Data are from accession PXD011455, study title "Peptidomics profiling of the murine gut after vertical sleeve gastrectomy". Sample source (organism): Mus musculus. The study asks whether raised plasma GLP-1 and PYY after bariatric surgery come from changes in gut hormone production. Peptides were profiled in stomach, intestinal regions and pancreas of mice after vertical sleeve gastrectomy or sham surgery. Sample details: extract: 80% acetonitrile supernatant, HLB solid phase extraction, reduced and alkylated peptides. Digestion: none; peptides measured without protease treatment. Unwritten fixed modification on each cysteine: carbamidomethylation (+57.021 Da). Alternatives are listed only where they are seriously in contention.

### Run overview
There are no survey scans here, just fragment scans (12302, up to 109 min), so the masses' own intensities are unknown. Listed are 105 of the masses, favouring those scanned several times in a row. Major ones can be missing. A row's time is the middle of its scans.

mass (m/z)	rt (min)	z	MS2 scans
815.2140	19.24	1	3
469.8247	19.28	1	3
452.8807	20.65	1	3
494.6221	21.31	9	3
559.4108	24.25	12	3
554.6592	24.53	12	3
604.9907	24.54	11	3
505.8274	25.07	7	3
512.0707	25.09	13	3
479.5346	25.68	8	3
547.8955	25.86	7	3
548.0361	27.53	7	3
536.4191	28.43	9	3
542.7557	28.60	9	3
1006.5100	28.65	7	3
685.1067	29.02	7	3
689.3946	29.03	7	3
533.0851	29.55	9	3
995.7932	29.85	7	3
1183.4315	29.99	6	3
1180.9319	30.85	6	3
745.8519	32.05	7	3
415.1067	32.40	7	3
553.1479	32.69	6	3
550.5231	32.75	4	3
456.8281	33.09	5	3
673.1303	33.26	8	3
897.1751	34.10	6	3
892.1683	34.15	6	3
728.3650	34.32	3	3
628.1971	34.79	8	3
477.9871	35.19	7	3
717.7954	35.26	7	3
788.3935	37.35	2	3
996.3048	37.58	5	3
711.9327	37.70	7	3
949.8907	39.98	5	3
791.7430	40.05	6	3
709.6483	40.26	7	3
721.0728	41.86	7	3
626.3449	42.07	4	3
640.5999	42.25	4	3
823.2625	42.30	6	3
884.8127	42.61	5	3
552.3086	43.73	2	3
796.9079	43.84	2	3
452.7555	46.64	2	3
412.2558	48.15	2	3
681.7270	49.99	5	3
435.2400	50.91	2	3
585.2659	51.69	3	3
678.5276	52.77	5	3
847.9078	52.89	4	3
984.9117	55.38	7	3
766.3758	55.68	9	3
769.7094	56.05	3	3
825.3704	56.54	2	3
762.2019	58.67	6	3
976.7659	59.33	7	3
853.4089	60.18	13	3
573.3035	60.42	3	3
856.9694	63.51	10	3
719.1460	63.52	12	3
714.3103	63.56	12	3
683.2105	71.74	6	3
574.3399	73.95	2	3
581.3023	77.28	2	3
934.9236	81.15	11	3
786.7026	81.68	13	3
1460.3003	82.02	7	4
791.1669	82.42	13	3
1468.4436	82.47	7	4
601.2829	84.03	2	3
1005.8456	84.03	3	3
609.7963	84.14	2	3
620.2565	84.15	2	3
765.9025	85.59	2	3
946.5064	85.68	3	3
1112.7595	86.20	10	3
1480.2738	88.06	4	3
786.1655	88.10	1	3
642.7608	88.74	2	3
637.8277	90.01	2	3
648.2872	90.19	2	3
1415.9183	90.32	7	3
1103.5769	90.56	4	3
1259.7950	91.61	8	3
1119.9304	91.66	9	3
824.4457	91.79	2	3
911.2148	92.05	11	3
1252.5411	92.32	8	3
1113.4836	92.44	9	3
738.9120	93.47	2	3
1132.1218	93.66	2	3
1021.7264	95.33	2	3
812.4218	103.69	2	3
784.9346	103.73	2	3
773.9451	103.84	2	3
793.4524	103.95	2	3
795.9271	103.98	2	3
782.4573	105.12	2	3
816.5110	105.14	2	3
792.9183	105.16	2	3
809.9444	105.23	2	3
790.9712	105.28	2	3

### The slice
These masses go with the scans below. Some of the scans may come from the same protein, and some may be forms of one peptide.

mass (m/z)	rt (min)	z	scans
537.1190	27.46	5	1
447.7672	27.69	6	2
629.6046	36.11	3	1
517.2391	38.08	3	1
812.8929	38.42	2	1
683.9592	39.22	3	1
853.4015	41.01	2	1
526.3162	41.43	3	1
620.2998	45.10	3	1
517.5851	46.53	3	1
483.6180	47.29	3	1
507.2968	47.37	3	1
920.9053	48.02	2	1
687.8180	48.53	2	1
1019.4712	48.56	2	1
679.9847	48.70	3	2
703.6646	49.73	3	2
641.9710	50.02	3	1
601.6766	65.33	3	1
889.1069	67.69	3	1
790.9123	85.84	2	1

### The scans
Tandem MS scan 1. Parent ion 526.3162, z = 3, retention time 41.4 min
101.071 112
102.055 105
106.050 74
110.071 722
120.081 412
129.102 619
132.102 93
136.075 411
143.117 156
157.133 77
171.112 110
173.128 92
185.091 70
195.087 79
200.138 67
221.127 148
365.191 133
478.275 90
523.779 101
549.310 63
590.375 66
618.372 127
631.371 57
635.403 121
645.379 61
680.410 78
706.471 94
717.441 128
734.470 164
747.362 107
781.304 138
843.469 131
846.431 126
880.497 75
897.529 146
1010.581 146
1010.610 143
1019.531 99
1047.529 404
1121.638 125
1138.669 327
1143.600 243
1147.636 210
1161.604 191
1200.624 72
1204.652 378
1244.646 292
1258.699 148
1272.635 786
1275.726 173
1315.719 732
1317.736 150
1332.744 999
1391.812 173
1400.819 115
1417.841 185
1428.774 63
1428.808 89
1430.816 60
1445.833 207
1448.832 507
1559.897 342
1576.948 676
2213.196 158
Assignments:
Imm-Q 101.071
Imm-H 110.071
y1+ 132.102
Imm-Y 136.075
internal GL-CO 143.117
internal GL 171.112
internal HG 195.087
b6-NH3+ 618.372
b6+ 635.403
y6+ 680.410
a7+ 706.471
b7-NH3+ 717.441
b7+ 734.470
y7+ 843.469
b8-NH3+ 880.497
b8+ 897.529
b9+ 1010.610
b10-NH3+ 1121.638
b10+ 1138.669
b11-NH3+ 1258.699
b11+ 1275.726
b12-NH3+ 1315.719
b12+ 1332.744
y12+ 1391.812
a13+ 1417.841
b13-NH3+ 1428.808
b13+ 1445.833
y13+ 1448.832
Match: KGPRPVVYLQHGLL [0.99]
Protein: Lysosomal acid lipase/cholesteryl ester hydrolase (Lipa, Q9Z0M5)

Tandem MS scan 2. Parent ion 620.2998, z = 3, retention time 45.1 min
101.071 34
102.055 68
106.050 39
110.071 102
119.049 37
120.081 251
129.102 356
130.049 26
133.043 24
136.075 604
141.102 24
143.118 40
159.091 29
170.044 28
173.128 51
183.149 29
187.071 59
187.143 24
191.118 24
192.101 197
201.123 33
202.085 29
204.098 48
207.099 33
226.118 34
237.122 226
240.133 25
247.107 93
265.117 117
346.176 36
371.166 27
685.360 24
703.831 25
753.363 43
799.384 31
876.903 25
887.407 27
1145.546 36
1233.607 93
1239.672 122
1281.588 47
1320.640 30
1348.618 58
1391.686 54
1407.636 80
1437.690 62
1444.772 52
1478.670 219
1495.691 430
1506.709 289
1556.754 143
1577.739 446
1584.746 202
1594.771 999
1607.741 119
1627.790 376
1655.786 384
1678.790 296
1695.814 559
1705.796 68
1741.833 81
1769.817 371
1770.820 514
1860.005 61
Assignments:
Imm-F 120.081
Imm-Y 136.075
internal TV-CO 173.128
y2-NH3+ 187.071
internal TV 201.123
y2+ 204.098
a2+ 237.122
b2-H2O+ 247.107
b2+ 265.117
b3-H2O+ 346.176
b15-NH3++ 876.903
y11+ 1233.607
b10+ 1281.588
y12+ 1348.618
b12+ 1437.690
y13-NH3+ 1478.670
y13+ 1495.691
a13+ 1556.754
y14-NH3+ 1577.739
b13+ 1584.746
y14+ 1594.771
a14+ 1627.790
b14+ 1655.786
y15-NH3+ 1678.790
y15+ 1695.814
a15+ 1741.833
b15+ 1769.817
b15+ iso1 1770.820
Match: YTVFDRDNNRVGFANA [0.99]
Protein: Cathepsin D (Ctsd, P18242)

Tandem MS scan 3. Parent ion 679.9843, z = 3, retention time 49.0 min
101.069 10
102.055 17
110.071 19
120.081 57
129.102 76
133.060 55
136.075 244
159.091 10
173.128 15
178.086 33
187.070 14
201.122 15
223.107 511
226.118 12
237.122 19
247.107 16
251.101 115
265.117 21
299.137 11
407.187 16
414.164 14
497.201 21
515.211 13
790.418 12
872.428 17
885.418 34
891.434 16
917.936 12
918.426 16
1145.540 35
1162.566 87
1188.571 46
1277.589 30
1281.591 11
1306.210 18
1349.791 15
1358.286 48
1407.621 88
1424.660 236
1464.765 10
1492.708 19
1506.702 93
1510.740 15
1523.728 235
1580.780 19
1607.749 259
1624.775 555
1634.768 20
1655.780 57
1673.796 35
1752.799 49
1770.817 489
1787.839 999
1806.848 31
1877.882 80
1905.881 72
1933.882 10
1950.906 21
Assignments:
Imm-F 120.081
y1+ 133.060
Imm-Y 136.075
internal TV-CO 173.128
y2-NH3+ 187.070
internal TV 201.122
a2+ 223.107
internal YT-CO 237.122
internal YT-H2O 247.107
b2+ 251.101
internal YT 265.117
b3+ 414.164
b4-H2O+ 497.201
b4+ 515.211
y15-H2O++ 885.418
y8+ 891.434
y10-NH3+ 1145.540
y10+ 1162.566
y11+ 1277.589
y12-NH3+ 1407.621
y12+ 1424.660
y13-NH3+ 1506.702
y13+ 1523.728
y14-NH3+ 1607.749
y14+ 1624.775
y15-NH3+ 1770.817
y15+ 1787.839
a16+ 1877.882
b16+ 1905.881
y16-NH3+ 1933.882
y16+ 1950.906
Match: SYYTVFDRDNNRVGFAN [0.99]
Protein: Cathepsin D (Ctsd, P18242)

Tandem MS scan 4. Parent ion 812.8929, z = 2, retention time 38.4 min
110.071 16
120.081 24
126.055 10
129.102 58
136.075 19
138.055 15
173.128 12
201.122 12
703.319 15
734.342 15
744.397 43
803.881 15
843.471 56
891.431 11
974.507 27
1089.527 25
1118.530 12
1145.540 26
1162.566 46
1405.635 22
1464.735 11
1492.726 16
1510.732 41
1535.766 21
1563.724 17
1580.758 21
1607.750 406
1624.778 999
Relative to scan 3, the neutral mass is about 413.16 Da lighter. The peaks in common include scan 3's y8+ and y10+. Shifted by that mass: that scan's b16+ to 1492.726 (b13+ here).
Assignments:
Imm-F 120.081
a2+ 173.128
b2+ 201.122
b6+ 734.342
parent-H2O++ 803.881
y8+ 891.431
b9+ 1118.530
y10-NH3+ 1145.540
y10+ 1162.566
a13+ 1464.735
b13+ 1492.726
parent+ 1624.778
Match: TVFDRDNNRVGFAN [0.90]
Protein: Cathepsin D (Ctsd, P18242)

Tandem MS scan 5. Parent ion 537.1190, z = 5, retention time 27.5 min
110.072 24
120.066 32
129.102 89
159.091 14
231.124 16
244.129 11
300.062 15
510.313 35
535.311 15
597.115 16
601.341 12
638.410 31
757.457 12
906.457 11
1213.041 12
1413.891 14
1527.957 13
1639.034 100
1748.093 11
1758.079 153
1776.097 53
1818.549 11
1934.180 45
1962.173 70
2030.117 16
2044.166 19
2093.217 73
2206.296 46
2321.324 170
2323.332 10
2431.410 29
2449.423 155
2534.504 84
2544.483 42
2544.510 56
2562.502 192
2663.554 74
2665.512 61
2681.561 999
Assignments:
Imm-H 110.072
y1+ 120.066
Imm-W 159.091
internal DK 244.129
b5+ 510.313
b6+ 638.410
b7-H2O+ 757.457
b13+ 1413.891
b15+ 1639.034
a16+ 1748.093
b16-H2O+ 1758.079
b16+ 1776.097
a17+ 1934.180
b17+ 1962.173
y17+ 2044.166
b18+ 2093.217
b19+ 2206.296
b20+ 2321.324
b21-H2O+ 2431.410
b21+ 2449.423
a22+ 2534.504
b22-H2O+ 2544.510
b22+ 2562.502
parent+ 2681.561
Match: ARGPKKHLKRVAAPKHWMLDKLT [0.99]
Protein: Small ribosomal subunit protein eS4 (Rps4x, P62702)

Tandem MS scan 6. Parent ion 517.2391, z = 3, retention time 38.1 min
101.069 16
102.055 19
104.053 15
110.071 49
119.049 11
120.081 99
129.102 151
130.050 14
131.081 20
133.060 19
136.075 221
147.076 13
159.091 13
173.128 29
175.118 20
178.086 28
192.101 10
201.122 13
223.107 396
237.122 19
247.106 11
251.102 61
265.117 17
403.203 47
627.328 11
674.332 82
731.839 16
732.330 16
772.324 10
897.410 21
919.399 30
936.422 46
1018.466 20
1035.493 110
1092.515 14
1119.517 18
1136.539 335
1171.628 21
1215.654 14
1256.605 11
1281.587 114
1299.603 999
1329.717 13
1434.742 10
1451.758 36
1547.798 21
Against scan 3, this peptide measures about 488.24 Da lighter. Recurring here: that scan's b2+. Shifted by that mass: that scan's y8+ to 403.203 (y3+ here), y10+ to 674.332 (y5+ here), y12+ to 936.422 (y7+ here), y13+ to 1035.493 (y8+ here), y14+ to 1136.539 (y9+ here).
Assignments:
Imm-F 120.081
Imm-Y 136.075
internal TV-CO 173.128
y1+ 175.118
internal TV 201.122
a2+ 223.107
internal YT-CO 237.122
internal YT-H2O 247.106
b2+ 251.102
internal YT 265.117
y3+ 403.203
y5+ 674.332
y11++ 731.839
y6-NH3+ 772.324
y7-NH3+ 919.399
y7+ 936.422
y8-NH3+ 1018.466
y8+ 1035.493
y9-NH3+ 1119.517
y9+ 1136.539
y10-H2O+ 1281.587
y10+ 1299.603
Match: SYYTVFDRDNNR [0.99]
Protein: Cathepsin D (Ctsd, P18242)

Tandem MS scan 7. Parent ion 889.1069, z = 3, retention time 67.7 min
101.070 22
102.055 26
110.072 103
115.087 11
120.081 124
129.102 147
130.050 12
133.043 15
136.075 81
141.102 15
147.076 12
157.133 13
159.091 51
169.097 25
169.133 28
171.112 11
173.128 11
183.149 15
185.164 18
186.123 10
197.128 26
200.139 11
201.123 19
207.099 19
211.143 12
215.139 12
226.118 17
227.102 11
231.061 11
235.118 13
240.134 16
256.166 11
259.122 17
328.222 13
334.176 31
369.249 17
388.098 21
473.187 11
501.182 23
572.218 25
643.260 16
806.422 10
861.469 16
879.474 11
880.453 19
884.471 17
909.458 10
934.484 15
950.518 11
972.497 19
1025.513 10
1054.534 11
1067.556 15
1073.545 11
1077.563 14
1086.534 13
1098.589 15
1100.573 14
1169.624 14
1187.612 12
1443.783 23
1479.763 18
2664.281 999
Assignments: -
Match: no confident match

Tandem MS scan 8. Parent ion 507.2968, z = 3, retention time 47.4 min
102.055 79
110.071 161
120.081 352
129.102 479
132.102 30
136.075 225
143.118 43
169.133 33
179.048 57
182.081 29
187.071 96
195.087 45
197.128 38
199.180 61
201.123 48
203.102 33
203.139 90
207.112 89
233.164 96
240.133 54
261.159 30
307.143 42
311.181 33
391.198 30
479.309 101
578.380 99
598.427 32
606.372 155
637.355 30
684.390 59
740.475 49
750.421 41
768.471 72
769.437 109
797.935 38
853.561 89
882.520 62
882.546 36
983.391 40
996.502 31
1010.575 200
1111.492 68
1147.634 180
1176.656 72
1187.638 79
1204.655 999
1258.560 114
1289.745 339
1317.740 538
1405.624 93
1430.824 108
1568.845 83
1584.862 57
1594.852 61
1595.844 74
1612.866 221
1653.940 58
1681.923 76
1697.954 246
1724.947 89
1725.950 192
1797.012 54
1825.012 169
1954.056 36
Assignments:
Imm-H 110.071
Imm-Y 136.075
y2+ 203.139
b3+ 311.181
a6+ 578.380
b6+ 606.372
b7+ 769.437
b8+ 882.520
b9+ 1010.575
b10+ 1147.634
a11+ 1176.656
b11-NH3+ 1187.638
b11+ 1204.655
a12+ 1289.745
b12+ 1317.740
b13+ 1430.824
Match: GPRPVVYLQHGLLA [0.99]
Protein: Lysosomal acid lipase/cholesteryl ester hydrolase (Lipa, Q9Z0M5)

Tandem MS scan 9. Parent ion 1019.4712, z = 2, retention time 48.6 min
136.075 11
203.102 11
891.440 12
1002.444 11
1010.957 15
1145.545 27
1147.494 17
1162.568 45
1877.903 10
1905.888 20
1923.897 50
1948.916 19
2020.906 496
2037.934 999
The same neutral mass as scan 3, at another charge and at about the same time. Shared peaks include that scan's b16+, y8+ and y10+.
Assignments:
Imm-Y 136.075
y8+ 891.440
parent-NH3++ 1010.957
y10-NH3+ 1145.545
b9+ 1147.494
y10+ 1162.568
a16+ 1877.903
b16+ 1905.888
parent+ 2037.934
Match: SYYTVFDRDNNRVGFAN [0.60]
Protein: Cathepsin D (Ctsd, P18242), if the peptide is right

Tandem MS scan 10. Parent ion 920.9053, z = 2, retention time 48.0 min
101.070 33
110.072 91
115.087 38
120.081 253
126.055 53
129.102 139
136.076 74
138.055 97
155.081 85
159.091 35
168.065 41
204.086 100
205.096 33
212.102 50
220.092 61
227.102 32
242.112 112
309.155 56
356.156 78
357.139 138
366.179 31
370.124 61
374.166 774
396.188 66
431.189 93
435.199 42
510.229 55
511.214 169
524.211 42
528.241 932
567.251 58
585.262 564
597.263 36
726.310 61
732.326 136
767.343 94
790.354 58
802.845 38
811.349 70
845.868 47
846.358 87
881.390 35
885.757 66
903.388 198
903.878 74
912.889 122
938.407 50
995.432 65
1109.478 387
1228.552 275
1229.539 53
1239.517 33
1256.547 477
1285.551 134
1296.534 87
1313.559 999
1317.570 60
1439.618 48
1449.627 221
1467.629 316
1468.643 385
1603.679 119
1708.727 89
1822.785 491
Assignments:
Imm-F 120.081
internal GP 155.081
b2+ 205.096
internal GPG 212.102
y2+ 220.092
internal PGS 242.112
internal GPGP 309.155
y4-H2O+ 356.156
y4-NH3+ 357.139
y4+ 374.166
internal PGPGS 396.188
y5+ 431.189
y6-H2O+ 510.229
y6-NH3+ 511.214
b5+ 524.211
y6+ 528.241
y7-H2O+ 567.251
y7+ 585.262
y8+ 732.326
b7+ 767.343
b18-NH3++ 802.845
b18++ 811.349
b19-H2O++ 845.868
y9+ 846.358
b9+ 881.390
y10+ 903.388
b10+ 938.407
b11+ 995.432
b12+ 1109.478
b13-NH3+ 1239.517
b13+ 1256.547
b14-NH3+ 1296.534
b14+ 1313.559
y15+ 1317.570
b16-H2O+ 1449.627
b16+ 1467.629
b16+ iso1 1468.643
b18-H2O+ 1603.679
b19+ 1708.727
Match: FGFGDSRGGGGNFGPGPGSN [0.99]
Protein: Heterogeneous nuclear ribonucleoproteins A2/B1 (Hnrnpa2b1, O88569)

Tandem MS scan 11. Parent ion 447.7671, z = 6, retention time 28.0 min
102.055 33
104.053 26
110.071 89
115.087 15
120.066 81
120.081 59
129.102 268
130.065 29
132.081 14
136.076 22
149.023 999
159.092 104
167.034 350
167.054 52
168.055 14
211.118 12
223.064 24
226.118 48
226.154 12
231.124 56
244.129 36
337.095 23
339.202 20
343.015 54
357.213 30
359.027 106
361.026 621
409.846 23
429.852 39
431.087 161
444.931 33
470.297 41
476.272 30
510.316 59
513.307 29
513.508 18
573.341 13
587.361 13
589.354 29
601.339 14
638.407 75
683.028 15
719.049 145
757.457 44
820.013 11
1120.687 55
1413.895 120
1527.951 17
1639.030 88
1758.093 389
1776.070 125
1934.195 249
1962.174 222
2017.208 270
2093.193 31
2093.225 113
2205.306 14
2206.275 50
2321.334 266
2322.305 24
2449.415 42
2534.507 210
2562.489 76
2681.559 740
Same neutral mass as scan 5, at another charge and at about the same time. Shared peaks include that scan's b16+, b17+, b18+, b19+, b20+, b21+, b22+ and y1+.
Assignments:
y1-H2O+ 102.055
Imm-M 104.053
Imm-H 110.071
y1+ 120.066
Imm-W 159.092
b2-NH3+ 211.118
internal VAAP 339.202
internal LDK 357.213
parent-NH3^6 444.931
internal LDKL 470.297
y4+ 476.272
b5+ 510.316
y5+ 589.354
b6+ 638.407
b7-H2O+ 757.457
b15++ 820.013
b13+ 1413.895
b15+ 1639.030
b16-H2O+ 1758.093
b16+ 1776.070
b17+ 1962.174
b18+ 2093.225
b19+ 2206.275
b20+ 2321.334
b21+ 2449.415
a22+ 2534.507
b22+ 2562.489
parent+ 2681.559
Match: ARGPKKHLKRVAAPKHWMLDKLT [0.99]
Protein: Small ribosomal subunit protein eS4 (Rps4x, P62702)

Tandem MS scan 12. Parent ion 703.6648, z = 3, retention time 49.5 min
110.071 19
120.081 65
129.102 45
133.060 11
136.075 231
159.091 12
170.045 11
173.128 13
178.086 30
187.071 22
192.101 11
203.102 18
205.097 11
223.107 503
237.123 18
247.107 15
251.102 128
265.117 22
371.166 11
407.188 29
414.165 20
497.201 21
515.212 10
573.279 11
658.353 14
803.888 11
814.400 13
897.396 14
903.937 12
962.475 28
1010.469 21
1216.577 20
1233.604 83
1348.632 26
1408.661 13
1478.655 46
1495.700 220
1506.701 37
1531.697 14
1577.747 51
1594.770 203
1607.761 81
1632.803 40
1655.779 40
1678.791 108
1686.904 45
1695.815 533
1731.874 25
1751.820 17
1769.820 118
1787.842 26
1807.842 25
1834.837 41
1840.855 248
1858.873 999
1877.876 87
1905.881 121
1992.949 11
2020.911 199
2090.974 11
Compared with scan 3, the neutral mass is about 71.04 Da heavier. Recurring here: scan 3's b2+, b3+, b4+ and b16+. Moved by the same mass: scan 3's y8+ to 962.475 (y9+ here), y10+ to 1233.604 (y11+ here), y11+ to 1348.632 (y12+ here), y12+ to 1495.700 (y13+ here), y13+ to 1594.770 (y14+ here).
Assignments:
Imm-F 120.081
Imm-Y 136.075
y2-NH3+ 187.071
internal GF 205.097
a2+ 223.107
internal YT-CO 237.123
internal YT-H2O 247.107
b2+ 251.102
internal YT 265.117
b3+ 414.165
b4-H2O+ 497.201
b4+ 515.212
y9+ 962.475
b17++ 1010.469
y11-NH3+ 1216.577
y11+ 1233.604
y12+ 1348.632
y13+ 1495.700
b12+ 1531.697
y14-NH3+ 1577.747
y14+ 1594.770
y15-NH3+ 1678.791
y15+ 1695.815
b15+ 1834.837
y16-H2O+ 1840.855
y16+ 1858.873
a16+ 1877.876
b16+ 1905.881
Match: SYYTVFDRDNNRVGFANA [0.99]
Protein: Cathepsin D (Ctsd, P18242)

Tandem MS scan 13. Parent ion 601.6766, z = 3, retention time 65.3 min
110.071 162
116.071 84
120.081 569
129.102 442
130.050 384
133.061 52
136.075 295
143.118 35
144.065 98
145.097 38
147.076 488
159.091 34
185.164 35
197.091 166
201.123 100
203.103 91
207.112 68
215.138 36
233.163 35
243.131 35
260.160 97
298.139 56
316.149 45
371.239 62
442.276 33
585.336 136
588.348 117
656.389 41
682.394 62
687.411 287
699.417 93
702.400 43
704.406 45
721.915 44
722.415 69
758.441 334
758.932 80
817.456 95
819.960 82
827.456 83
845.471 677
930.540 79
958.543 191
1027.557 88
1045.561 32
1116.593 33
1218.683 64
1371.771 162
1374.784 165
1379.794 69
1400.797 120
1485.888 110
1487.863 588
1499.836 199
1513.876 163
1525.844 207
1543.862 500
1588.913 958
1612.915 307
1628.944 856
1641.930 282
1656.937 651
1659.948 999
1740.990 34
Assignments:
a1+ 116.071
y1-NH3+ 130.050
Imm-Y 136.075
b1+ 144.065
y1+ 147.076
b2-H2O+ 197.091
internal LS 201.123
internal TL 215.138
y2-NH3+ 243.131
y2+ 260.160
b3-H2O+ 298.139
b3+ 316.149
internal TLR 371.239
internal ATLR 442.276
b5+ 585.336
y5+ 588.348
b6+ 682.394
y6+ 687.411
b13++ 721.915
b13++ iso1 722.415
y7+ 758.441
b15-H2O++ 819.960
y8+ 845.471
a8+ 930.540
b8+ 958.543
b9-H2O+ 1027.557
b9+ 1045.561
b10+ 1116.593
y11+ 1218.683
b12+ 1371.771
y12+ 1374.784
y13+ 1487.863
b14-H2O+ 1525.844
b14+ 1543.862
y14+ 1588.913
a15+ 1628.944
y15-H2O+ 1641.930
b15+ 1656.937
y15+ 1659.948
Match: (ac)-TATLRPYLSAVRATLQ [0.99]
Protein: Actin-related protein 2/3 complex subunit 4 (Arpc4, P59999)

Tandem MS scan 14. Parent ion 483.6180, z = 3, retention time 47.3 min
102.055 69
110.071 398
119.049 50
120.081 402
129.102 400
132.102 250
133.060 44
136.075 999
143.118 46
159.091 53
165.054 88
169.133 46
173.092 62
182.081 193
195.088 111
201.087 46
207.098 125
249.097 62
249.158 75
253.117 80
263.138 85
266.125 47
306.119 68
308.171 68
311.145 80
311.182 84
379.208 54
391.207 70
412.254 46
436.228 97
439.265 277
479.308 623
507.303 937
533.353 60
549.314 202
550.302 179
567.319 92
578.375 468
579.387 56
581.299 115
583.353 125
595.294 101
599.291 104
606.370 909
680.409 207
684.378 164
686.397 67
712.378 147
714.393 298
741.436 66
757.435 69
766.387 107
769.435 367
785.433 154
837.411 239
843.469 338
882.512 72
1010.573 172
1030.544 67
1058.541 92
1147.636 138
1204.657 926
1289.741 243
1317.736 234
Compared with scan 8, the neutral mass is about 71.04 Da lighter. Recurring here: that scan's b3+, b6+, b7+, b8+, b9+, b10+, b11+ and b12+. Shifted by that mass: that scan's y2+ to 132.102 (y1+ here).
Assignments:
Imm-H 110.071
y1+ 132.102
Imm-Y 136.075
internal HG 195.088
internal VY 263.138
internal QH 266.125
internal HGL 308.171
b3+ 311.182
internal LQH 379.208
b4-NH3+ 391.207
internal LQHG 436.228
y4+ 439.265
a5+ 479.308
b5+ 507.303
y5-NH3+ 550.302
y5+ 567.319
a6+ 578.375
b6+ 606.370
y6+ 680.409
a7+ 741.436
b7+ 769.435
y7+ 843.469
b8+ 882.512
b9+ 1010.573
b10+ 1147.636
b11+ 1204.657
a12+ 1289.741
b12+ 1317.736
Match: GPRPVVYLQHGLL [0.99]
Protein: Lysosomal acid lipase/cholesteryl ester hydrolase (Lipa, Q9Z0M5)

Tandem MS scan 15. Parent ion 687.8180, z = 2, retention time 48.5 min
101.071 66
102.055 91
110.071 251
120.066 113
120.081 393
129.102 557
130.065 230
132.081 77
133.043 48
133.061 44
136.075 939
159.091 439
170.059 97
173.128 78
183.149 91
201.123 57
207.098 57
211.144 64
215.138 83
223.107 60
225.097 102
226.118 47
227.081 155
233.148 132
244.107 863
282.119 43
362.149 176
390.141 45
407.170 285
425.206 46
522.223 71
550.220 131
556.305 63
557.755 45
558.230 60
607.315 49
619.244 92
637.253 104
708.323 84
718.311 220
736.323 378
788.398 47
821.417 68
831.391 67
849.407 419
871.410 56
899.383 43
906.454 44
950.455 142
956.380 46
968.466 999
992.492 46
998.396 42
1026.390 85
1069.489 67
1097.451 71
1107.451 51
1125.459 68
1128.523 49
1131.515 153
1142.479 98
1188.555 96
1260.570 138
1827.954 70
Assignments:
y1-H2O+ 102.055
Imm-H 110.071
y1+ 120.066
Imm-Y 136.075
Imm-W 159.091
y2-H2O+ 215.138
internal HS 225.097
y2+ 233.148
b2+ 244.107
b3+ 407.170
b9++ 522.223
internal PGEEH 550.220
y5+ 556.305
internal PGEEHS 637.253
y8+ 871.410
y9-H2O+ 950.455
b8+ 956.380
y9+ 968.466
y10+ 1131.515
b10+ 1142.479
y11+ 1188.555
Match: WGYPGEEHSVLT [0.99]
Protein: Lysosomal acid lipase/cholesteryl ester hydrolase (Lipa, Q9Z0M5)

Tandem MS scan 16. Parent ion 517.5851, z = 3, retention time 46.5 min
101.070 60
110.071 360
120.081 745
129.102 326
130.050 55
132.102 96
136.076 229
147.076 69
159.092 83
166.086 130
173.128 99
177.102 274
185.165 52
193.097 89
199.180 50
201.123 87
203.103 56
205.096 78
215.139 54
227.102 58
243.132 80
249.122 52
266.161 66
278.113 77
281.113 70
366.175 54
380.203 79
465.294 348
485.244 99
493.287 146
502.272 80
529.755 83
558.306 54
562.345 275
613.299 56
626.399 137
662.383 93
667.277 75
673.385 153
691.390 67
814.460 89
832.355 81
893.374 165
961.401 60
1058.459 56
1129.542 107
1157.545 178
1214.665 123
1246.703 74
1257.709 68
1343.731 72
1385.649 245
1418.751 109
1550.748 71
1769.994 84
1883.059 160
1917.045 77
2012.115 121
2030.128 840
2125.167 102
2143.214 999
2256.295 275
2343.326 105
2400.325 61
Assignments:
Imm-H 110.071
Imm-F 120.081
Imm-W 159.092
y1+ 166.086
b2+ 266.161
y2+ 281.113
internal DHL 366.175
b3+ 380.203
a4+ 465.294
b4+ 493.287
y6+ 832.355
y7+ 961.401
y8+ 1058.459
b9+ 1157.545
b11+ 1385.649
Match: HKNIPEWDHLDF [0.99]
Protein: Lysosomal acid lipase/cholesteryl ester hydrolase (Lipa, Q9Z0M5)

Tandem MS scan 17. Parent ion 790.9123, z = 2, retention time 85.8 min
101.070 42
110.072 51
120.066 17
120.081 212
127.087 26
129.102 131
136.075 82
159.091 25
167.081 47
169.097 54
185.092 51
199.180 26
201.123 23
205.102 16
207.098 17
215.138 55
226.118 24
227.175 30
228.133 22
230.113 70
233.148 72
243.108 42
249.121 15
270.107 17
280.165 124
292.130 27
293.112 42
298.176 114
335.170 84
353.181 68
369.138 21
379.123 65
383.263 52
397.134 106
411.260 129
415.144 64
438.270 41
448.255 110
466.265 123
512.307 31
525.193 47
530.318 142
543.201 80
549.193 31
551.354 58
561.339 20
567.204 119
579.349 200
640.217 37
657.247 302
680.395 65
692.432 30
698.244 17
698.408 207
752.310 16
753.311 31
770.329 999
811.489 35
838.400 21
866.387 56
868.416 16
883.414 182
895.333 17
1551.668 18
Assignments:
Imm-Q 101.070
y1+ 120.066
internal PS-H2O 167.081
internal PA 169.097
internal PS 185.092
internal LI-CO 199.180
internal SL 201.123
y2-H2O+ 215.138
internal LI 227.175
internal NL 228.133
internal TQ 230.113
y2+ 233.148
internal QN 243.108
internal PSL-H2O 280.165
internal PSL 298.176
internal PAPS 353.181
b4-H2O+ 397.134
internal PSLL 411.260
b4+ 415.144
internal NLIP 438.270
internal PAPSL 466.265
y5-H2O+ 512.307
b5-H2O+ 525.193
y5+ 530.318
b5+ 543.201
internal PAPSLL 579.349
b6-NH3+ 640.217
b6+ 657.247
y7-H2O+ 680.395
y7+ 698.408
b7-H2O+ 752.310
b7-NH3+ 753.311
b7+ 770.329
y8+ 811.489
b8-NH3+ 866.387
b8+ 883.414
Match: (pyro)-QDSTQNLIPAPSLLT [0.99]
Protein: Neutrophil gelatinase-associated lipocalin (Lcn2, P11672)

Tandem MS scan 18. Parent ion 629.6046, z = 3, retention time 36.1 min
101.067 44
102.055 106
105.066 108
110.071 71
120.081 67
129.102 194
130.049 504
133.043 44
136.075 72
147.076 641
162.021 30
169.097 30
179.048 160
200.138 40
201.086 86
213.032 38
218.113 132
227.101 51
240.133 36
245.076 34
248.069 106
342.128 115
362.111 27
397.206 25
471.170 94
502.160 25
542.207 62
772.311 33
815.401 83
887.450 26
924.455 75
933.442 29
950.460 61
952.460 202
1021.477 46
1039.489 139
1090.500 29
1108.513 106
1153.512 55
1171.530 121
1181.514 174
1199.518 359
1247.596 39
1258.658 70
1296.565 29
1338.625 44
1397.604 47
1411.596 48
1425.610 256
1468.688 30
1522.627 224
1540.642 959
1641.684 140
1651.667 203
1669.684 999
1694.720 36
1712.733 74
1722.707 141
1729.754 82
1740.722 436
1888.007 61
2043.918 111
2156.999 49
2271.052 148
Assignments:
a1+ 102.055
Imm-H 110.071
y1-NH3+ 130.049
Imm-C(cam) 133.043
y1+ 147.076
y2-NH3+ 201.086
y2+ 218.113
internal PE 227.101
internal ED 245.076
internal SC 248.069
internal PED 342.128
internal PEDE 471.170
internal CPED 502.160
internal PEDEA 542.207
b6+ 815.401
b7+ 952.460
b8-H2O+ 1021.477
b8+ 1039.489
a9+ 1171.530
b9-H2O+ 1181.514
b9+ 1199.518
b10+ 1296.565
b11+ 1425.610
b12-H2O+ 1522.627
b12+ 1540.642
a13+ 1641.684
b13-H2O+ 1651.667
b13+ 1669.684
a14+ 1712.733
b14-H2O+ 1722.707
b14+ 1740.722
Match: EERLTWHSCPEDEAQ [0.99]
Protein: Chromobox protein homolog 3 (Cbx3, P23198)

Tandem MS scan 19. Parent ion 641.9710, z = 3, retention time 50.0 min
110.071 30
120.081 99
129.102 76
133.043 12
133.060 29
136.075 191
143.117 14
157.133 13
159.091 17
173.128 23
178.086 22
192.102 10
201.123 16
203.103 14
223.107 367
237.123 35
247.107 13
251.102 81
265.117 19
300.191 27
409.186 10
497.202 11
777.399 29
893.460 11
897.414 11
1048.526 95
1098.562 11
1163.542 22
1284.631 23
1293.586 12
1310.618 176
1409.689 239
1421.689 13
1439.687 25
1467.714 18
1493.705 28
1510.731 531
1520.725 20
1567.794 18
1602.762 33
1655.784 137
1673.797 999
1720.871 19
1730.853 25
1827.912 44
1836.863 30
Against scan 3, this peptide measures about 114.04 Da lighter. The peaks in common include that scan's b2+. Shifted by that mass: that scan's y8+ to 777.399 (y7+ here), y10+ to 1048.526 (y9+ here), y11+ to 1163.542 (y10+ here), y12+ to 1310.618 (y11+ here), y13+ to 1409.689 (y12+ here).
Assignments:
Imm-F 120.081
Imm-Y 136.075
internal TV-CO 173.128
internal TV 201.123
a2+ 223.107
y2+ 237.123
internal YT-H2O 247.107
b2+ 251.102
internal YT 265.117
b4-H2O+ 497.202
y7+ 777.399
y9+ 1048.526
y10+ 1163.542
y11-NH3+ 1293.586
y11+ 1310.618
y12+ 1409.689
y13-NH3+ 1493.705
y13+ 1510.731
y14-H2O+ 1655.784
y14+ 1673.797
y15+ 1836.863
Match: SYYTVFDRDNNRVGFA [0.99]
Protein: Cathepsin D (Ctsd, P18242)

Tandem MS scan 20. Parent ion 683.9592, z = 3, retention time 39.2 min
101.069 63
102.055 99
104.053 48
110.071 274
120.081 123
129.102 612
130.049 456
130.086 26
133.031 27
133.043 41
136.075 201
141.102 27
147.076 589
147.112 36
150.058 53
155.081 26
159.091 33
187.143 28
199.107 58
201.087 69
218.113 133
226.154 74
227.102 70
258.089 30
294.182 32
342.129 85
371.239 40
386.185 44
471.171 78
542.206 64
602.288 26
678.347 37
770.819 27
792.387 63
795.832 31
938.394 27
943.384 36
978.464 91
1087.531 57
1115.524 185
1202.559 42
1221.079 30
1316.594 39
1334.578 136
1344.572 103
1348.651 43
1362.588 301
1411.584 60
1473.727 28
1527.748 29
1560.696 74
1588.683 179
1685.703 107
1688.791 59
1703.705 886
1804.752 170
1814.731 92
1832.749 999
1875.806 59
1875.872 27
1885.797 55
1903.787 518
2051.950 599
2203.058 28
Against scan 18, the neutral mass is about 163.06 Da heavier. The peaks in common include that scan's y1+ and y2+. Moved by the same mass: scan 18's b6+ to 978.464 (b7+ here), b7+ to 1115.524 (b8+ here), b8+ to 1202.559 (b9+ here), b9+ to 1362.588 (b10+ here), b11+ to 1588.683 (b12+ here).
Assignments:
Imm-Q 101.069
Imm-E 102.055
Imm-H 110.071
y1-NH3+ 130.049
Imm-C(cam) 133.043
Imm-Y 136.075
y1+ 147.076
Imm-W 159.091
internal PE-CO 199.107
y2-NH3+ 201.087
y2+ 218.113
internal PE 227.102
internal CP 258.089
internal PED 342.129
internal RLT 371.239
internal PEDE 471.171
internal PEDEA 542.206
b6+ 792.387
b15-H2O++ 943.384
b7+ 978.464
a8+ 1087.531
b8+ 1115.524
b9+ 1202.559
b10-H2O+ 1344.572
b10+ 1362.588
a12+ 1560.696
b12+ 1588.683
b13-H2O+ 1685.703
b13+ 1703.705
a14+ 1804.752
b14-H2O+ 1814.731
b14+ 1832.749
b15+ 1903.787
Match: YEERLTWHSCPEDEAQ [0.99]
Protein: Chromobox protein homolog 3 (Cbx3, P23198)

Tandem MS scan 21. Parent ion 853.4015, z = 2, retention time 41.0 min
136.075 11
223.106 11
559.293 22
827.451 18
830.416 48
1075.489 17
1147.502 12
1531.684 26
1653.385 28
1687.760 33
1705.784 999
Compared with scan 12, this peptide measures about 403.18 Da lighter. Recurring here: scan 12's b12+. Moved by the same mass: that scan's y9+ to 559.293 (y5+ here), y11+ to 830.416 (y7+ here).
Assignments:
Imm-Y 136.075
a2+ 223.106
y5+ 559.293
y7+ 830.416
y9-NH3+ 1075.489
b9+ 1147.502
b12+ 1531.684
parent+ 1705.784
Match: SYYTVFDRDNNRVG [0.60]
Protein: Cathepsin D (Ctsd, P18242), if the peptide is right

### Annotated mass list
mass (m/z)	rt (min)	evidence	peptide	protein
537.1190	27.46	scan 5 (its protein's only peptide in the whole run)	ARGPKKHLKRVAAPKHWMLDKLT	Rps4x (rests on one peptide)
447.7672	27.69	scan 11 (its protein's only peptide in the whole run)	ARGPKKHLKRVAAPKHWMLDKLT	Rps4x (rests on one peptide)
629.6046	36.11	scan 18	EERLTWHSCPEDEAQ	Cbx3
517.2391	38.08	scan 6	SYYTVFDRDNNR	Ctsd
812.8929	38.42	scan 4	TVFDRDNNRVGFAN	Ctsd
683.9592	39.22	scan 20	YEERLTWHSCPEDEAQ	Cbx3
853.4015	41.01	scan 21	SYYTVFDRDNNRVG (uncertain)	Ctsd, if the peptide is right
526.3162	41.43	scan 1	KGPRPVVYLQHGLL	Lipa
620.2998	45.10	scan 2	YTVFDRDNNRVGFANA	Ctsd
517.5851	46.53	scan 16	HKNIPEWDHLDF	Lipa
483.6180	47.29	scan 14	GPRPVVYLQHGLL	Lipa
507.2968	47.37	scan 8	GPRPVVYLQHGLLA	Lipa
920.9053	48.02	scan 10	FGFGDSRGGGGNFGPGPGSN	Hnrnpa2b1
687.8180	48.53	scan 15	WGYPGEEHSVLT	Lipa
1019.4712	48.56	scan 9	SYYTVFDRDNNRVGFAN (uncertain)	Ctsd, if the peptide is right
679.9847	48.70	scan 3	SYYTVFDRDNNRVGFAN	Ctsd
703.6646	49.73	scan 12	SYYTVFDRDNNRVGFANA	Ctsd
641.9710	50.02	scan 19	SYYTVFDRDNNRVGFA	Ctsd
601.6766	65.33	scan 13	(ac)-TATLRPYLSAVRATLQ	Arpc4
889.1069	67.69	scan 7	not assigned	-
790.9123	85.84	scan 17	(pyro)-QDSTQNLIPAPSLLT	Lcn2

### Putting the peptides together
- Scans 1, 8, 14, 15 and 16: 5 peptides of Lysosomal acid lipase/cholesteryl ester hydrolase (Lipa, Q9Z0M5). These scans cover residues 42-53, 74-88 and 364-375 of its 397 residues.
- Scans 2, 3, 4, 6, 12 and 19: 6 peptides of Cathepsin D (Ctsd, P18242). These scans cover residues 390-407 of its 410 residues. Scans 9 and 21 may belong here too.
- Scans 18 and 20: 2 peptides of Chromobox protein homolog 3 (Cbx3, P23198). These scans cover residues 168-183 of its 183 residues.